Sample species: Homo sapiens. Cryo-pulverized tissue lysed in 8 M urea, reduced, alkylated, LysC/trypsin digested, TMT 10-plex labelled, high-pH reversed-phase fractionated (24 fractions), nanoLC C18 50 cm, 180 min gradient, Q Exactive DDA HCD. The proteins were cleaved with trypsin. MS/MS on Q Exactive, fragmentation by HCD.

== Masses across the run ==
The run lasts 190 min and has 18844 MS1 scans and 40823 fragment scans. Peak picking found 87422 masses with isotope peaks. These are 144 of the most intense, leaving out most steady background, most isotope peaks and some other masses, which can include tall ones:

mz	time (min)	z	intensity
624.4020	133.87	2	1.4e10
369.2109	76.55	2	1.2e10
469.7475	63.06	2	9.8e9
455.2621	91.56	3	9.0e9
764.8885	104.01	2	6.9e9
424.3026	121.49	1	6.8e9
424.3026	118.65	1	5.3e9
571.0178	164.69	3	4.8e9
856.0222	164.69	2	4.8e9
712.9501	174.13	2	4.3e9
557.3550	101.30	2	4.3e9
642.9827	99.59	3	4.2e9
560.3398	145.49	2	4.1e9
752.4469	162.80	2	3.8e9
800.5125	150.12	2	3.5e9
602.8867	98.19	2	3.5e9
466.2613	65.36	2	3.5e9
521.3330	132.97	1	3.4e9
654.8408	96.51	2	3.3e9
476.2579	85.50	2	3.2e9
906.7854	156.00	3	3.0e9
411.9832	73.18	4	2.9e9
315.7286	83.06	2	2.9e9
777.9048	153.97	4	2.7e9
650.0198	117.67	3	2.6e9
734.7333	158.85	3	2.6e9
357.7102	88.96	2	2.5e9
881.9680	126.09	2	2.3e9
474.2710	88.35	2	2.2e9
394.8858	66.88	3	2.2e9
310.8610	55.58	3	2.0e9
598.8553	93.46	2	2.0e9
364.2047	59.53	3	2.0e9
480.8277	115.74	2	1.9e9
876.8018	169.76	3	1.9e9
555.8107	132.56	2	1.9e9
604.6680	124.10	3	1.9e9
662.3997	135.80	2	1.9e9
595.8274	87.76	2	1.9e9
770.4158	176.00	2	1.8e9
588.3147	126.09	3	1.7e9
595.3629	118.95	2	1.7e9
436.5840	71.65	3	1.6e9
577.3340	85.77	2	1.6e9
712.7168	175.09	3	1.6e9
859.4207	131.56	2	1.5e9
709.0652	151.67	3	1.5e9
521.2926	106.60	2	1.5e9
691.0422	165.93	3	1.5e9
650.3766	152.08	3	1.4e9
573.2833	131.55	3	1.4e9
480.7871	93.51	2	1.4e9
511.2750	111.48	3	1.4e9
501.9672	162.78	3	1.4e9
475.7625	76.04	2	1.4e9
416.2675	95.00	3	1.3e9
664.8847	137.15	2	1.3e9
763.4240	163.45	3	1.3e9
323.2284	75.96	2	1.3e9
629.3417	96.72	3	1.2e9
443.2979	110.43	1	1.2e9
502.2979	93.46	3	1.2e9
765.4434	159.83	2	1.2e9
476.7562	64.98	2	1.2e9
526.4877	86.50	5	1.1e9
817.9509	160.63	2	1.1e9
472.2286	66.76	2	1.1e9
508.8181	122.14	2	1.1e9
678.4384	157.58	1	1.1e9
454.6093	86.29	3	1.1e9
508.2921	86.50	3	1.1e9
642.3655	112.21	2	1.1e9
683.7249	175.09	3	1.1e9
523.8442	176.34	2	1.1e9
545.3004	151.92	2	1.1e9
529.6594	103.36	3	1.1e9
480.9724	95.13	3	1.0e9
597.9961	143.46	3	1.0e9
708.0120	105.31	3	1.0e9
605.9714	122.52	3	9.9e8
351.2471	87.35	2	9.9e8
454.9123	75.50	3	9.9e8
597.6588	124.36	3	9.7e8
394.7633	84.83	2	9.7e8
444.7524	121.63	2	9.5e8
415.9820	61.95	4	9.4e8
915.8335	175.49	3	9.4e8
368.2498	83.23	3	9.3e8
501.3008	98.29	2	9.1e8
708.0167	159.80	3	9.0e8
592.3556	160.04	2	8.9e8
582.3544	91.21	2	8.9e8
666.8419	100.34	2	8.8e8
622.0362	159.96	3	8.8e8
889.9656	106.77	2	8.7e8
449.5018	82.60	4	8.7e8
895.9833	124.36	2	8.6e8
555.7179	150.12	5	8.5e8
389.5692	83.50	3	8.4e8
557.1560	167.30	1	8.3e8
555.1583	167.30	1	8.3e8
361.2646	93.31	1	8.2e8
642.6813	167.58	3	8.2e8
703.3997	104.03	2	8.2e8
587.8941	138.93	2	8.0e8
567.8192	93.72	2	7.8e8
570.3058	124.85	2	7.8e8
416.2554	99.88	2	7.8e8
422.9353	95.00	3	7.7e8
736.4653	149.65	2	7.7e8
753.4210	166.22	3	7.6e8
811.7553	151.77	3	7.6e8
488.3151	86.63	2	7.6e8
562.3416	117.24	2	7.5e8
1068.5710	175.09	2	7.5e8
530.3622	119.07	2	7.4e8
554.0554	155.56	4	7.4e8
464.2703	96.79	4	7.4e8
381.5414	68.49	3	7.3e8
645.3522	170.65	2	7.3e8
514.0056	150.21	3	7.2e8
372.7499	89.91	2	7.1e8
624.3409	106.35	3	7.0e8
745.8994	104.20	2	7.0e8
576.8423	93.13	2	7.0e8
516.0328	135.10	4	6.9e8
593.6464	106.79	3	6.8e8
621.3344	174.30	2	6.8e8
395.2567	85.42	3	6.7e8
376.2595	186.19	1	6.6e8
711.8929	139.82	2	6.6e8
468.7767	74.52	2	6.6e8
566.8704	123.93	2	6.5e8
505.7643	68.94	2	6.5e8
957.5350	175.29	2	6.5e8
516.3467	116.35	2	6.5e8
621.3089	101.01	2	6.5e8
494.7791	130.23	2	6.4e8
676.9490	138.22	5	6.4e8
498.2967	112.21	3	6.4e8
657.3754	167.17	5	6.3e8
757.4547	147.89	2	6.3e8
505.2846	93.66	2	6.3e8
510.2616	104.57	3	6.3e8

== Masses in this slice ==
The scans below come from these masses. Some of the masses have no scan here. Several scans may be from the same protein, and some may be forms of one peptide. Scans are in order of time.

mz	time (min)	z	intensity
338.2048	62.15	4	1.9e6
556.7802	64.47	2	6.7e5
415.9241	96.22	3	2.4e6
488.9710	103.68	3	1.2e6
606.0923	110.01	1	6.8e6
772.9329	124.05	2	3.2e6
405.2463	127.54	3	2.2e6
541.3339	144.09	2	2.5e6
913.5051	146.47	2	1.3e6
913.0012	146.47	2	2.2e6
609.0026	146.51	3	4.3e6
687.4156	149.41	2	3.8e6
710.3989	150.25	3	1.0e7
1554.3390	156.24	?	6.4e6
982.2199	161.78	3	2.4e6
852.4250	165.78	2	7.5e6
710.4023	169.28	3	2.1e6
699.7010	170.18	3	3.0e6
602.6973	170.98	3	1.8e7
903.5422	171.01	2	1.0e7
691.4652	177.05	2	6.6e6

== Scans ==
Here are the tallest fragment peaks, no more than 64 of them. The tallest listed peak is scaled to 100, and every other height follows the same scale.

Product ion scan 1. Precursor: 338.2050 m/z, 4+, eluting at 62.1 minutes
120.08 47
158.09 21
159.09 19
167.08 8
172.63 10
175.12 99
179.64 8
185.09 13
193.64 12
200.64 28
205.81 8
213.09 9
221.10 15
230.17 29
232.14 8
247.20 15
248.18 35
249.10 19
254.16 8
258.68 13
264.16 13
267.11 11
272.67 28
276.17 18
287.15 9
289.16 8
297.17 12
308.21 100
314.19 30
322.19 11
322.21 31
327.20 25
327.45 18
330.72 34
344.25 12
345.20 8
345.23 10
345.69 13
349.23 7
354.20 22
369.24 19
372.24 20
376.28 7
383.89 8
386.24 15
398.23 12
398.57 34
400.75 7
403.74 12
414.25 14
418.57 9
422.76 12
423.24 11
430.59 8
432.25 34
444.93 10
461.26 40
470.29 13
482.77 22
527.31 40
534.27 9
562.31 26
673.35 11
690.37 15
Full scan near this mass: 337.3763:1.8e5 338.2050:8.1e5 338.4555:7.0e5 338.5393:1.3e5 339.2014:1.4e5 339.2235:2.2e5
Labelled peaks:
175.12	y1
354.20	y5^2
403.74	y6^2
432.25	y7^2
482.77	y8^2
193.64	b1^2
272.67	b3^2
322.21	b4^2
386.24	b5^2
158.09	y1-17
314.19	y2-17
461.26	y3-17
562.31	y4-17
690.37	y5-17
345.20	y5-18^2
345.69	y5-17^2
423.24	y7-18^2
470.29	b2-17
527.31	b3-17
120.08	immonium F
230.17	tag ion
Assignment: [TMT6plex]-RTGVQTFRR [99%]

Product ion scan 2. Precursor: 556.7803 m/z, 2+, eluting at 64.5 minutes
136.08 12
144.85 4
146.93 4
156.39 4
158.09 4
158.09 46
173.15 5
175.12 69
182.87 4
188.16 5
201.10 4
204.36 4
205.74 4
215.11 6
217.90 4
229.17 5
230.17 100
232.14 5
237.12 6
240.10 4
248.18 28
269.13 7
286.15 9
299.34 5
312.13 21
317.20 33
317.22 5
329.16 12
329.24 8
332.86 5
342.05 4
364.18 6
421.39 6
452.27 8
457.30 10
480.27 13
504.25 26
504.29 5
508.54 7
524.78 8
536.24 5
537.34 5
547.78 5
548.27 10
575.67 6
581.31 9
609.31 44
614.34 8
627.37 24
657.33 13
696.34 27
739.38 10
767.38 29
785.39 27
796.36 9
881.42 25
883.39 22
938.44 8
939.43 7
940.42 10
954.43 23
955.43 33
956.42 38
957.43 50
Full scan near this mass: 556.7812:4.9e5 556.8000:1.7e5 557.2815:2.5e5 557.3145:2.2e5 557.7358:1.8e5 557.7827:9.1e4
Labelled peaks:
175.12	y1
232.14	y2
504.25	y5
796.36	y7
317.20	b1
480.27	b2
609.31	b3
696.34	b4
767.38	b5
881.42	b6
938.44	b7
158.09	y1-17
215.11	y2-17
329.16	y3-17
452.27	a2
581.31	a3
739.38	a5
547.78	precursor-18^2
136.08	immonium Y
230.17	tag ion
Assignment: [TMT6plex]-SYESANGR [99%]

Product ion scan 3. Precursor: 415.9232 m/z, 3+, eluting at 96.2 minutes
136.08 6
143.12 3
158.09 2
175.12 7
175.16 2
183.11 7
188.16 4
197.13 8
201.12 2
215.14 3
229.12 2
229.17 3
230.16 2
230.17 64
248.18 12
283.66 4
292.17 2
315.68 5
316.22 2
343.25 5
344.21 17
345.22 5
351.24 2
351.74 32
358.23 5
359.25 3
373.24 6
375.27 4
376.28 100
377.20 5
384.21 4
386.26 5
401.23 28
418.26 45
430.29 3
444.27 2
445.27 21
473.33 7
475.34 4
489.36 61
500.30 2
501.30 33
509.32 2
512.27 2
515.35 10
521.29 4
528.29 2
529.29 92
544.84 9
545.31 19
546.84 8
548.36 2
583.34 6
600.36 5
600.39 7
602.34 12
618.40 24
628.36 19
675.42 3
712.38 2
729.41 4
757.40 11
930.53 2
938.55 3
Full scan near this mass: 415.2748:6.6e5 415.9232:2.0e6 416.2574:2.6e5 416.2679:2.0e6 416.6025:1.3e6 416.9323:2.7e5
Labelled peaks:
376.28	y1
489.36	y2
618.40	y3
344.21	b1
401.23	b2
529.29	b3
628.36	b4
757.40	b5
359.25	y1-17
600.39	y3-18
384.21	b2-17
512.27	b3-17
316.22	a1
373.24	a2
501.30	a3
600.36	a4
729.41	a5
201.12	int(VE-28)
229.12	int(VE)
230.17	tag ion
Assignment: [TMT6plex]-NGQVEIK[TMT6plex] [99%]

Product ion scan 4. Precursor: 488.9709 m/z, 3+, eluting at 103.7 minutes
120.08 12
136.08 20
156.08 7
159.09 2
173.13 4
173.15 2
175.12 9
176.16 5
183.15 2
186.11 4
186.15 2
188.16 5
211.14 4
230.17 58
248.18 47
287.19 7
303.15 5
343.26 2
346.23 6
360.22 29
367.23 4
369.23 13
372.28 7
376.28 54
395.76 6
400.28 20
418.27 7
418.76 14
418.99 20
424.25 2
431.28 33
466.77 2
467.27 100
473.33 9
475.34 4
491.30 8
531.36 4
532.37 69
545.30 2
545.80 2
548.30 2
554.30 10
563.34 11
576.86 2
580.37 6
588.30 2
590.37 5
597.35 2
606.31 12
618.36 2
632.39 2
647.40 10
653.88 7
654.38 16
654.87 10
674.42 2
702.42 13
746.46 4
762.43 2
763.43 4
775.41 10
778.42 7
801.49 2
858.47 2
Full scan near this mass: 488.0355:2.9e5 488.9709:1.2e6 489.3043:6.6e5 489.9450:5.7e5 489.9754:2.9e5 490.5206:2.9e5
Labelled peaks:
376.28	y1
475.34	y2
532.37	y3
647.40	y4
746.46	y5
287.19	b1
400.28	b2
563.34	b3
360.22	b4^2
467.27	b6^2
702.42	b4-17
801.49	b5-17
372.28	a2
136.08	immonium Y
230.17	tag ion
Assignment: [TMT6plex]-GIYRVN[Deamidated]GVK[TMT6plex] [99%]

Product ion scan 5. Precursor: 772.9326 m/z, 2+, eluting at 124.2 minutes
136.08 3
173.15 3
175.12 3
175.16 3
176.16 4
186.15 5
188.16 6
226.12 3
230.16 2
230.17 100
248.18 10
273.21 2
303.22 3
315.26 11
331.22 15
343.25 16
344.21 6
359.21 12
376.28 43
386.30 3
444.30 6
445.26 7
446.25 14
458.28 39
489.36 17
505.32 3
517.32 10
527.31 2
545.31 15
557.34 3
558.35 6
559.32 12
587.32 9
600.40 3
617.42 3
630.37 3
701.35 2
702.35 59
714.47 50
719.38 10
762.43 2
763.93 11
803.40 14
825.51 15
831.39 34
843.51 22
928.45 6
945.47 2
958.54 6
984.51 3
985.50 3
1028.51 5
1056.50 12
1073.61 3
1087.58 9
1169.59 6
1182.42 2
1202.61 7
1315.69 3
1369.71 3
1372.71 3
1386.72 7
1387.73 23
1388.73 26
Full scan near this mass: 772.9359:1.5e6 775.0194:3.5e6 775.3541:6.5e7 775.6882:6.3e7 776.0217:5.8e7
Labelled peaks:
376.28	y1
489.36	y2
617.42	y3
714.47	y4
843.51	y5
958.54	y6
1087.58	y7
1202.61	y8
343.25	b1
458.28	b2
587.32	b3
702.35	b4
831.39	b5
928.45	b6
1056.50	b7
1169.59	b8
600.40	y3-17
825.51	y5-18
315.26	a1
559.32	a3
803.40	a5
1028.51	a7
763.93	precursor-18^2
226.12	int(PQ)
230.17	tag ion
Assignment: [TMT6plex]-LDEDEPQLK[TMT6plex] [99%]

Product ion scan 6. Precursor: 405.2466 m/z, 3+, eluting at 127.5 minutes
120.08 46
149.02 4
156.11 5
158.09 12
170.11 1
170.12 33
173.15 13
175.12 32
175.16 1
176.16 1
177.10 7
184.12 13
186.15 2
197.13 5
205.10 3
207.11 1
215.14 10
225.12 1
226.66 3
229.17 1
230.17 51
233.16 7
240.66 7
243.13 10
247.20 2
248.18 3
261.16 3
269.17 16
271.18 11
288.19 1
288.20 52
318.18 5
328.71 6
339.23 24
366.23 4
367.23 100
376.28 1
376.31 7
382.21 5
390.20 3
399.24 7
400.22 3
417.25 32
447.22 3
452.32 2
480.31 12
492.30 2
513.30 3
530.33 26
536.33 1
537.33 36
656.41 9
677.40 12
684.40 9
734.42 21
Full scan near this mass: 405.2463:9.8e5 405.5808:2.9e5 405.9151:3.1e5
Labelled peaks:
175.12	y1
288.20	y2
417.25	y3
530.33	y4
677.40	y5
734.42	y6
367.23	b1
184.12	b1^2
480.31	b2
240.66	b2^2
537.33	b3
269.17	b3^2
684.40	b4
158.09	y1-17
271.18	y2-17
399.24	y3-18
400.22	y3-17
513.30	y4-17
339.23	a1
452.32	a2
656.41	a4
177.10	int(GF-28)
205.10	int(GF)
215.14	int(IE-28)
225.12	int(IE-18)
233.16	int(FI-28)
243.13	int(IE)
261.16	int(FI)
318.18	int(LGF)
390.20	int(FIE)
447.22	int(GFIE)
120.08	immonium F
230.17	tag ion
Assignment: [TMT6plex]-HLGFIEIR [99%]

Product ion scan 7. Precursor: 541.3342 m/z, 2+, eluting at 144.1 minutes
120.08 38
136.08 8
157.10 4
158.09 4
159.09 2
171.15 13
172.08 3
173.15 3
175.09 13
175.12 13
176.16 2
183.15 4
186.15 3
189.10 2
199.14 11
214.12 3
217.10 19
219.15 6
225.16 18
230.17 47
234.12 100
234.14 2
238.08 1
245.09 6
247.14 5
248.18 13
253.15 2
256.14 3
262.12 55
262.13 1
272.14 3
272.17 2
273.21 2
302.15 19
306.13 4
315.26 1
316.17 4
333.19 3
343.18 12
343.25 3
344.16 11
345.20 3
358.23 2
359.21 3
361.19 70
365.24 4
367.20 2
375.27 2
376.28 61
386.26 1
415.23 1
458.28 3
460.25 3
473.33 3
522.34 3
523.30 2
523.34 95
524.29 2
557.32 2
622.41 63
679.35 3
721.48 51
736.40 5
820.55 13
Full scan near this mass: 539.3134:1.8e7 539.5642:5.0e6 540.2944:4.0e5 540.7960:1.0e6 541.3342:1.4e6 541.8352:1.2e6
Labelled peaks:
376.28	y1
523.34	y2
622.41	y3
721.48	y4
820.55	y5
262.12	b2
361.19	b3
460.25	b4
245.09	b2-17
343.18	b3-18
344.16	b3-17
234.12	a2
333.19	a3
171.15	int(VV-28)
199.14	int(VV)
219.15	int(FV-28)
247.14	int(FV)
120.08	immonium F
230.17	tag ion
Assignment: NFVVVFK[TMT6plex] [98%]

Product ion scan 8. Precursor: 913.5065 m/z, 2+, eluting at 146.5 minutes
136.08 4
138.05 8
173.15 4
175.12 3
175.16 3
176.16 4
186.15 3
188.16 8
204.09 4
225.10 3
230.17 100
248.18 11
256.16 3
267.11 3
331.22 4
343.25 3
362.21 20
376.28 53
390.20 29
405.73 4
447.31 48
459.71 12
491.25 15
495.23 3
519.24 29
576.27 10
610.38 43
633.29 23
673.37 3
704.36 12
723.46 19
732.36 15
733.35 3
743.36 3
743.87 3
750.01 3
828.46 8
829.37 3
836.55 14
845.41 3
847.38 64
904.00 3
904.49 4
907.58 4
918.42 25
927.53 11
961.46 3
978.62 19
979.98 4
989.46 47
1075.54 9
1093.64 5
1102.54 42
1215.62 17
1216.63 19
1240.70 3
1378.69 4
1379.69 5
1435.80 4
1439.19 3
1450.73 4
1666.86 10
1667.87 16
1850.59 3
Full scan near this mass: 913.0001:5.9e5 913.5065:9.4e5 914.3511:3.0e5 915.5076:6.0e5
Labelled peaks:
376.28	y1
447.31	y2
610.38	y3
723.46	y4
836.55	y5
907.58	y6
978.62	y7
1093.64	y8
1435.80	y12
390.20	b1
519.24	b2
576.27	b3
633.29	b4
732.36	b5
847.38	b6
918.42	b7
989.46	b8
1102.54	b9
1215.62	b10
1378.69	b11
829.37	b6-18
362.21	a1
491.25	a2
704.36	a5
961.46	a8
904.00	precursor-18^2
904.49	precursor-17^2
256.16	int(AAL)
136.08	immonium Y
230.17	tag ion
1216.63	b10 M+1
1379.69	b11 M+1
Assignment: [TMT6plex]-C[Carbamidomethyl]EGGVDAALLYAK[TMT6plex] as its M+1 isotope [90%]

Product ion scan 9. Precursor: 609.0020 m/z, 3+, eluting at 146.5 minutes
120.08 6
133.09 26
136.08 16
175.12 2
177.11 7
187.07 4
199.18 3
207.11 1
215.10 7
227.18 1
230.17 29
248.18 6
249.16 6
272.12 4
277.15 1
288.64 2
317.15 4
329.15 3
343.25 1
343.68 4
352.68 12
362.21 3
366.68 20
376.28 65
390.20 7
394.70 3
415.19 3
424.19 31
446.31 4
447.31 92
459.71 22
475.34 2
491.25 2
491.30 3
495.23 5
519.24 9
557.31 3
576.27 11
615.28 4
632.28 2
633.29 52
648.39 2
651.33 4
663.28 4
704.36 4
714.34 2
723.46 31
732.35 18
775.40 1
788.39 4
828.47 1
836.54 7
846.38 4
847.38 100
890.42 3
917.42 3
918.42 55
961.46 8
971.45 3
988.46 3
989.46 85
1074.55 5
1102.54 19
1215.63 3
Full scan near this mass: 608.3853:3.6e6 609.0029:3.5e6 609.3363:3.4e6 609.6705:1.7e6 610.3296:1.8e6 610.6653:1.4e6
Labelled peaks:
376.28	y1
447.31	y2
723.46	y4
836.54	y5
390.20	b1
519.24	b2
576.27	b3
633.29	b4
732.35	b5
847.38	b6
918.42	b7
989.46	b8
1102.54	b9
1215.63	b10
615.28	b4-18
714.34	b5-18
971.45	b8-18
362.21	a1
491.25	a2
704.36	a5
890.42	a7
961.46	a8
1074.55	a9
187.07	int(EG)
199.18	int(LL-28)
215.10	int(VD)
227.18	int(LL)
249.16	int(LY-28)
272.12	int(GVD)
277.15	int(LY)
329.15	int(GGVD)
136.08	immonium Y
230.17	tag ion
Assignment: [TMT6plex]-C[Carbamidomethyl]EGGVDAALLYAK[TMT6plex] [99%]

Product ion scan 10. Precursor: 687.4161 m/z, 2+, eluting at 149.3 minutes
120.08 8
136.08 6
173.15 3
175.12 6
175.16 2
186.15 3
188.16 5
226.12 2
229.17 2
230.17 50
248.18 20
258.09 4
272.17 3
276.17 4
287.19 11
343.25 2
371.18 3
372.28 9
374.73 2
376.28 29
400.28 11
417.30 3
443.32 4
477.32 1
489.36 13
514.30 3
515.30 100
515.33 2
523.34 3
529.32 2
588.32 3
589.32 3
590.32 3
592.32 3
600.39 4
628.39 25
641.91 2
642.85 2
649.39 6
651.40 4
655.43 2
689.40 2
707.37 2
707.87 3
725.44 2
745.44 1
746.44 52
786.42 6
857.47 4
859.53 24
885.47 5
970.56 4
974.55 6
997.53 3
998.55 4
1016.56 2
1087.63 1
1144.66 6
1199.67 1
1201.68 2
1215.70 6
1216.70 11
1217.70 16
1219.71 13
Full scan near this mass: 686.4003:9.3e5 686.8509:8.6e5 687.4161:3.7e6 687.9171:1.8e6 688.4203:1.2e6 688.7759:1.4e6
Labelled peaks:
376.28	y1
489.36	y2
649.39	y3
746.44	y4
859.53	y5
974.55	y6
1087.63	y7
287.19	b1
400.28	b2
515.30	b3
628.39	b4
725.44	b5
885.47	b6
998.55	b7
372.28	a2
600.39	a4
857.47	a6
970.56	a7
258.09	int(PC[Carbamidomethyl])
371.18	int(LPC[Carbamidomethyl])
230.17	tag ion
Assignment: [TMT6plex]-GLDLPC[Carbamidomethyl]LK[TMT6plex] [99%]

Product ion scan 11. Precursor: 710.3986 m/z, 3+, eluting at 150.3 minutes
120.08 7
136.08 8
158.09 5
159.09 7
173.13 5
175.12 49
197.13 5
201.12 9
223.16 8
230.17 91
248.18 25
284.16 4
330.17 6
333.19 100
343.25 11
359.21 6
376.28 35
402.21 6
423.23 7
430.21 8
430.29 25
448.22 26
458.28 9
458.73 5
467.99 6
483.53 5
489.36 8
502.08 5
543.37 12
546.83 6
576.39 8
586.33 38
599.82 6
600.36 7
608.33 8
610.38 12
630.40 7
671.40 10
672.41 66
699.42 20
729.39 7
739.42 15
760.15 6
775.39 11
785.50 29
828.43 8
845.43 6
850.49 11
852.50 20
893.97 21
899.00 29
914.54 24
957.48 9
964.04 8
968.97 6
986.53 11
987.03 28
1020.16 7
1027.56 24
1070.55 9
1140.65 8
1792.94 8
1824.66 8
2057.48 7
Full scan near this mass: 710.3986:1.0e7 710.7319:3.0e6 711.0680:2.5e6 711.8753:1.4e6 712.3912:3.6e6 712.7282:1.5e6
Labelled peaks:
175.12	y1
333.19	y3
448.22	y4
423.23	y7^2
608.33	y10^2
729.39	y12^2
893.97	y15^2
343.25	b1
430.29	b2
543.37	b3
672.41	b4
785.50	b5
914.54	b6
899.00	b13^2
158.09	y1-17
430.21	y4-18
828.43	y7-17
957.48	y8-17
1070.55	y9-17
173.13	int(SL-28)
201.12	int(SL)
330.17	int(SLE)
230.17	tag ion
Assignment: [TMT6plex]-LSLEIEQLELQRDSAR [99%]

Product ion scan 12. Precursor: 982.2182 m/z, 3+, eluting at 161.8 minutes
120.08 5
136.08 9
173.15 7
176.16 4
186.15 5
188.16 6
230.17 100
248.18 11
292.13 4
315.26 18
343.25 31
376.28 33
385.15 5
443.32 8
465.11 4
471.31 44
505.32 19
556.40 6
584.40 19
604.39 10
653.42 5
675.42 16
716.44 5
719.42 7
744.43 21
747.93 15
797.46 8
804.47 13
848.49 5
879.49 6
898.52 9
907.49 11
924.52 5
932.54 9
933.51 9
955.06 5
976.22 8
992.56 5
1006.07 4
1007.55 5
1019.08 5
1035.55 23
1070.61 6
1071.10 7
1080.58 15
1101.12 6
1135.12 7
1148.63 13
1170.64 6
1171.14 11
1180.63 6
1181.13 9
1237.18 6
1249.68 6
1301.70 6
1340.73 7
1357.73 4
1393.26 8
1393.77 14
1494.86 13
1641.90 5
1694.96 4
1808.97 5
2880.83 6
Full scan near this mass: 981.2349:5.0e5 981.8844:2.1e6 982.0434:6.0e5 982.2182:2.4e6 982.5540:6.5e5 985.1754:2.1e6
Labelled peaks:
376.28	y1
505.32	y2
604.39	y3
675.42	y4
804.47	y5
933.51	y6
1080.58	y7
719.42	y8^2
1494.86	y9
747.93	y9^2
797.46	y10^2
1694.96	y11
898.52	y12^2
955.06	y13^2
1019.08	y14^2
1180.63	y16^2
1237.18	y17^2
343.25	b1
471.31	b2
584.40	b3
744.43	b4
907.49	b5
1035.55	b6
1148.63	b7
1249.68	b8
932.54	b12^2
1006.07	b13^2
1135.12	b15^2
1170.64	b16^2
315.26	a1
443.32	a2
556.40	a3
716.44	a4
879.49	a5
1007.55	a6
976.22	precursor-17^3
292.13	int(YQ)
120.08	immonium F
136.08	immonium Y
230.17	tag ion
1171.14	b16^2 M+1
1181.13	y16^2 M+1
Assignment: [TMT6plex]-LQLC[Carbamidomethyl]YQLTTVGK[TMT6plex]FEEAVEK[TMT6plex] as its M+1 isotope [99%]

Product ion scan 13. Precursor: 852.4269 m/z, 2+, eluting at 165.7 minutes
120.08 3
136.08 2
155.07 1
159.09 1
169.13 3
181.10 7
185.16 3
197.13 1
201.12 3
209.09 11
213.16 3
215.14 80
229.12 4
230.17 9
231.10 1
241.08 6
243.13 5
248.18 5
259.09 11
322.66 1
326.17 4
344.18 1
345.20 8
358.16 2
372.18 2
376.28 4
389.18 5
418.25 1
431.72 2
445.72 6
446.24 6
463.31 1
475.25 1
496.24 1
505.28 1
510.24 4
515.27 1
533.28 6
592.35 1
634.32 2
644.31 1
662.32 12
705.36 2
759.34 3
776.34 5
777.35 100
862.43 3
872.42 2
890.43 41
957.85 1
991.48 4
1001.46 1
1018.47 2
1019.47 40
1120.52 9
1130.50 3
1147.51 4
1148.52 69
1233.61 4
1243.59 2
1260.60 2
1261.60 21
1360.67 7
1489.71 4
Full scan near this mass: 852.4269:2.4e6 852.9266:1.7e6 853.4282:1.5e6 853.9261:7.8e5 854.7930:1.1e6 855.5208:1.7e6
Labelled peaks:
215.14	y2
344.18	y3
345.20	b1
446.24	b2
533.28	b3
662.32	b4
777.35	b5
890.43	b6
1019.47	b7
1148.52	b8
1261.60	b9
1360.67	b10
1489.71	b11
197.13	y2-18
326.17	y3-18
515.27	b3-18
644.31	b4-18
759.34	b5-18
872.42	b6-18
1001.46	b7-18
1130.50	b8-18
1243.59	b9-18
418.25	a2
505.28	a3
634.32	a4
862.43	a6
991.48	a7
1120.52	a8
1233.61	a9
185.16	int(LV-28)
201.12	int(DI-28)
213.16	int(LV)
229.12	int(DI)
231.10	int(EE-28)
241.08	int(EE-18)
243.13	int(IE)
259.09	int(EE)
358.16	int(EDI)
372.18	int(IEE)
230.17	tag ion
Assignment: [TMT6plex]-DTSEDIEELVEPV [99%]

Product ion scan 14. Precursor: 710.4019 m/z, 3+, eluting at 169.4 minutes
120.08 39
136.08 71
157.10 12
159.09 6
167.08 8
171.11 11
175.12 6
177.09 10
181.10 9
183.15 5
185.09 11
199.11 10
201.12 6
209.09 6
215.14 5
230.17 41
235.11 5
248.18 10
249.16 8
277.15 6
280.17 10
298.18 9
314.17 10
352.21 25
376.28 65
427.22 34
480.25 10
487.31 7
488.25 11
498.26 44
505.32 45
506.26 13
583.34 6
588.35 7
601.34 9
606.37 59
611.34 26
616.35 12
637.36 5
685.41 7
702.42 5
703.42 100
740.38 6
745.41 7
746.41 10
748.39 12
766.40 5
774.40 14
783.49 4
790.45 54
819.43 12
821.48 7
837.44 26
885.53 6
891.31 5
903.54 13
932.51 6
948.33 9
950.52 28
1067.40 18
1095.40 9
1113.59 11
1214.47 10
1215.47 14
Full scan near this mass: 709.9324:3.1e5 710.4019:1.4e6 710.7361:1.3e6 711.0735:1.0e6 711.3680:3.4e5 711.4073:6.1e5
Labelled peaks:
376.28	y1
505.32	y2
606.37	y3
703.42	y4
352.21	y4^2
790.45	y5
903.54	y6
637.36	b6
766.40	b7
837.44	b8
950.52	b9
1113.59	b10
487.31	y2-18
588.35	y3-18
685.41	y4-18
885.53	y6-18
209.09	b2-18
506.26	b5-18
748.39	b7-18
819.43	b8-18
932.51	b9-18
199.11	a2
157.10	int(PS-28)
167.08	int(PS-18)
185.09	int(PS)
201.12	int(SL)
249.16	int(IY-28)
277.15	int(IY)
280.17	int(IPS-18)
298.18	int(IPS)
314.17	int(LEA)
427.22	int(PSLE)
498.26	int(PSLEA)
611.34	int(PSLEAI)
136.08	immonium Y
230.17	tag ion
Assignment: EPIPSLEAIYLLSPTEK[TMT6plex] [99%]

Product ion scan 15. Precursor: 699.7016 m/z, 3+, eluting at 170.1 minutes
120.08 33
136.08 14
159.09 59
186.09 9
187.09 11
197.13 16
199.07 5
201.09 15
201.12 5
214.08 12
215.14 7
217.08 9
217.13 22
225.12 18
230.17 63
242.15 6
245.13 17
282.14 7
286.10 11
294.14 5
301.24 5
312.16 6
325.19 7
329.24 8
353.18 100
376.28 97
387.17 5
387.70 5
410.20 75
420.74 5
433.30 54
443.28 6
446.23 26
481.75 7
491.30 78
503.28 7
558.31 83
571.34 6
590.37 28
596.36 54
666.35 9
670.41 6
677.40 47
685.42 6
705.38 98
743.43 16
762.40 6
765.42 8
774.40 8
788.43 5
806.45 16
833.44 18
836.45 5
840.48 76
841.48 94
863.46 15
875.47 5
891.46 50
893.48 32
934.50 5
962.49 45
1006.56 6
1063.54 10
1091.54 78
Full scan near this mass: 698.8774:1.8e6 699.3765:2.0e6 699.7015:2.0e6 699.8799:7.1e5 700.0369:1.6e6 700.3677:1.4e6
Labelled peaks:
376.28	y1
491.30	y2
590.37	y3
677.40	y4
806.45	y5
893.48	y6
1006.56	y7
329.24	b1
443.28	b2
558.31	b3
705.38	b4
891.46	b5
962.49	b6
1091.54	b7
788.43	y5-18
875.47	y6-18
301.24	a1
863.46	a5
934.50	a6
1063.54	a7
199.07	int(SE-18)
201.09	int(AE)
201.12	int(IS)
217.08	int(SE)
387.17	int(WAE)
120.08	immonium F
159.09	immonium W
230.17	tag ion
Assignment: [TMT6plex]-VNDFWAEISESVDK[TMT6plex] [99%]

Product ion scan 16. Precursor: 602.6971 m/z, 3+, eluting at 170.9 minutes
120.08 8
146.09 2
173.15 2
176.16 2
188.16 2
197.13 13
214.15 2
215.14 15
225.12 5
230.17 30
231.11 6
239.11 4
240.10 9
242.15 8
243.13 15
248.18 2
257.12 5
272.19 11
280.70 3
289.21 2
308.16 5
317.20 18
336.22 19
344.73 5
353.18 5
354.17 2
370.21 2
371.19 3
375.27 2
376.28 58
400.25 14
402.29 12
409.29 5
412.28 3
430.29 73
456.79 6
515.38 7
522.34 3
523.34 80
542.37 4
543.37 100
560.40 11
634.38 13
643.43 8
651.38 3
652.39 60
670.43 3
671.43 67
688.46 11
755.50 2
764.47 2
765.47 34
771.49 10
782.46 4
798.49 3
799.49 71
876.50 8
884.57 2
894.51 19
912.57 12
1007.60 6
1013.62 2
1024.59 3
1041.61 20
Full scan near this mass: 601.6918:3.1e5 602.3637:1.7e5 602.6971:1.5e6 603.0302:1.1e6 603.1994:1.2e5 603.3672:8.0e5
Labelled peaks:
376.28	y1
523.34	y2
652.39	y3
765.47	y4
894.51	y5
1007.60	y6
317.20	b1
430.29	b2
543.37	b3
671.43	b4
799.49	b5
912.57	b6
1041.61	b7
634.38	y3-18
876.50	y5-18
412.28	b2-18
782.46	b5-17
1024.59	b7-17
289.21	a1
402.29	a2
515.38	a3
643.43	a4
771.49	a5
884.57	a6
1013.62	a7
214.15	int(LQ-28)
215.14	int(LE-28)
225.12	int(LE-18)
242.15	int(LQ)
243.13	int(LE)
257.12	int(QQ)
353.18	int(QLE-18)
370.21	int(LQQ)
371.19	int(QLE)
120.08	immonium F
230.17	tag ion
Assignment: [TMT6plex]-SILQQLEIEFK[TMT6plex] [99%]

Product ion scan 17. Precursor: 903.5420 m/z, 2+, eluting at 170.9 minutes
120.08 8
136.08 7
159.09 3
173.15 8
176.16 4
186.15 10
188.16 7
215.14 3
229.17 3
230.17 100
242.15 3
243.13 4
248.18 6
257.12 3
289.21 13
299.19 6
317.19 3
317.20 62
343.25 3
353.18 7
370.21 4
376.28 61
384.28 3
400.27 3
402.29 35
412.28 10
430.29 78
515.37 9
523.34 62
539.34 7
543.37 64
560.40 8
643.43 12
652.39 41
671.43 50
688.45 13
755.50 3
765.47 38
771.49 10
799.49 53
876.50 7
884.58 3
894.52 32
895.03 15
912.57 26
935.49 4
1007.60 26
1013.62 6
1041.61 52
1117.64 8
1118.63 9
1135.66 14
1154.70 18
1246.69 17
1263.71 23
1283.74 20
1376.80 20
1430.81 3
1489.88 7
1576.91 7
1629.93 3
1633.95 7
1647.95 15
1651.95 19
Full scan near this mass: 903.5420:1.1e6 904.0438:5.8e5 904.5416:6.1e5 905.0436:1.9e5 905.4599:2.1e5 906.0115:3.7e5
The same neutral mass as scan 16, at another charge and at about the same time. Recurring here: scan 16's b6, b7, y1, y2, y3, y4, y5 and y6.
Labelled peaks:
376.28	y1
523.34	y2
652.39	y3
765.47	y4
894.52	y5
1007.60	y6
1135.66	y7
1263.71	y8
1376.80	y9
1489.88	y10
317.20	b1
430.29	b2
543.37	b3
671.43	b4
799.49	b5
912.57	b6
1041.61	b7
1154.70	b8
1283.74	b9
1430.81	b10
876.50	y5-18
1117.64	y7-18
1118.63	y7-17
1246.69	y8-17
412.28	b2-18
289.21	a1
402.29	a2
515.37	a3
643.43	a4
771.49	a5
884.58	a6
1013.62	a7
895.03	precursor-17^2
215.14	int(LE-28)
242.15	int(LQ)
243.13	int(LE)
257.12	int(QQ)
370.21	int(LQQ)
120.08	immonium F
230.17	tag ion
Assignment: [TMT6plex]-SILQQLEIEFK[TMT6plex] [99%]

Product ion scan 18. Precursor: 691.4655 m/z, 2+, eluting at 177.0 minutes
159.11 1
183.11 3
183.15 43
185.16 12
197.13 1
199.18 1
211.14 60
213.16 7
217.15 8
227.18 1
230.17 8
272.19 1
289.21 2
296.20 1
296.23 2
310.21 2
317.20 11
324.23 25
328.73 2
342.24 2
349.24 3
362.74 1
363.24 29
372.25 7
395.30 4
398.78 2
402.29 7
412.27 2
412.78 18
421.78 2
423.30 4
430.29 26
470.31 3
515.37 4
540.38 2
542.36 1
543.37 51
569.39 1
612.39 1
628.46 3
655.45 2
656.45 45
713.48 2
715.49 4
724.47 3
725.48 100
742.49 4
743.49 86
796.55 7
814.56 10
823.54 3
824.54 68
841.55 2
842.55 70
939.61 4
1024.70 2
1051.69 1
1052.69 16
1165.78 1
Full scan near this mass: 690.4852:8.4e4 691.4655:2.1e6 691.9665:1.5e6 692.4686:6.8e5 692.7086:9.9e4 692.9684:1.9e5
Labelled peaks:
217.15	y2
540.38	y5
317.20	b1
430.29	b2
543.37	b3
656.45	b4
743.49	b5
842.55	b6
939.61	b7
1052.69	b8
1165.78	b9
412.27	b2-18
725.48	b5-18
824.54	b6-18
289.21	a1
402.29	a2
515.37	a3
628.46	a4
715.49	a5
814.56	a6
1024.70	a8
183.15	int(PL-28)
185.16	int(LV-28)
197.13	int(VP)
199.18	int(IL-28)
211.14	int(PL)
213.16	int(LV)
227.18	int(IL)
310.21	int(VPL)
324.23	int(PLL)
423.30	int(VPLL)
230.17	tag ion
Assignment: [TMT6plex]-SILLSVPLLVV [99%]

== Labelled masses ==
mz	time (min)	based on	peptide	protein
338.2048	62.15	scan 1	[TMT6plex]-RTGVQTFRR	COPA
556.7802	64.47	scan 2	[TMT6plex]-SYESANGR	LUC7L2
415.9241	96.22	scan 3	[TMT6plex]-NGQVEIK[TMT6plex]	C4BPA
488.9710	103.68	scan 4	[TMT6plex]-GIYRVN[Deamidated]GVK[TMT6plex]	ARHGAP45
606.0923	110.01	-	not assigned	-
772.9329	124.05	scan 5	[TMT6plex]-LDEDEPQLK[TMT6plex]	PSMD1
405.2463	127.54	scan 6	[TMT6plex]-HLGFIEIR	LUC7L2
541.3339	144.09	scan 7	NFVVVFK[TMT6plex]	IFIH1
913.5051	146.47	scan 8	[TMT6plex]-C[Carbamidomethyl]EGGVDAALLYAK[TMT6plex] as its M+1 isotope	ARHGAP45
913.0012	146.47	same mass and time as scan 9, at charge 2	[TMT6plex]-C[Carbamidomethyl]EGGVDAALLYAK[TMT6plex]	ARHGAP45
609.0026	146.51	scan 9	[TMT6plex]-C[Carbamidomethyl]EGGVDAALLYAK[TMT6plex]	ARHGAP45
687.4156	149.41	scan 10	[TMT6plex]-GLDLPC[Carbamidomethyl]LK[TMT6plex]	IFIH1
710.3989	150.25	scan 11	[TMT6plex]-LSLEIEQLELQRDSAR	C4BPA
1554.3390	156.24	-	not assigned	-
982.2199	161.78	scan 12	[TMT6plex]-LQLC[Carbamidomethyl]YQLTTVGK[TMT6plex]FEEAVEK[TMT6plex] as its M+1 isotope	COPA
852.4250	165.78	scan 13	[TMT6plex]-DTSEDIEELVEPV	PSMD1
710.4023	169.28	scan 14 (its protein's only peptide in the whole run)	EPIPSLEAIYLLSPTEK[TMT6plex]	STXBP2 (rests on one peptide)
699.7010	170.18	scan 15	[TMT6plex]-VNDFWAEISESVDK[TMT6plex]	PSMD1
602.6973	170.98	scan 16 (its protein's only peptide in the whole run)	[TMT6plex]-SILQQLEIEFK[TMT6plex]	EIF4A2 (rests on one peptide)
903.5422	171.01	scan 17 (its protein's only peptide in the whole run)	[TMT6plex]-SILQQLEIEFK[TMT6plex]	EIF4A2 (rests on one peptide)
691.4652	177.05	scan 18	[TMT6plex]-SILLSVPLLVV	COPA

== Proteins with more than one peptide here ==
- Scans 1, 12 and 18: 3 peptides of Coatomer subunit alpha (COPA, P53621). These scans cover residues 281-289, 1010-1028 and 1031-1041 of its 1224 residues.
- Scans 2 and 6: 2 peptides of Putative RNA-binding protein Luc7-like 2 (LUC7L2, Q9Y383). These scans cover residues 215-222 and 370-377 of its 392 residues.
- Scans 3 and 11: 2 peptides of C4b-binding protein alpha chain (C4BPA, P04003). These scans cover residues 121-127 and 574-589 of its 597 residues.
- Scans 4, 8 and 9: 2 peptides of Rho GTPase-activating protein 45 (ARHGAP45, Q92619). These scans cover residues 278-290 and 794-802 of its 1136 residues.
- Scans 5, 13 and 15: 3 peptides of 26S proteasome non-ATPase regulatory subunit 1 (PSMD1, Q99460). These scans cover residues 12-20, 31-44 and 916-928 of its 953 residues.
- Scans 7 and 10: 2 peptides of Interferon-induced helicase C domain-containing protein 1 (IFIH1, Q9BYX4). These scans cover residues 976-983 and 986-992 of its 1025 residues.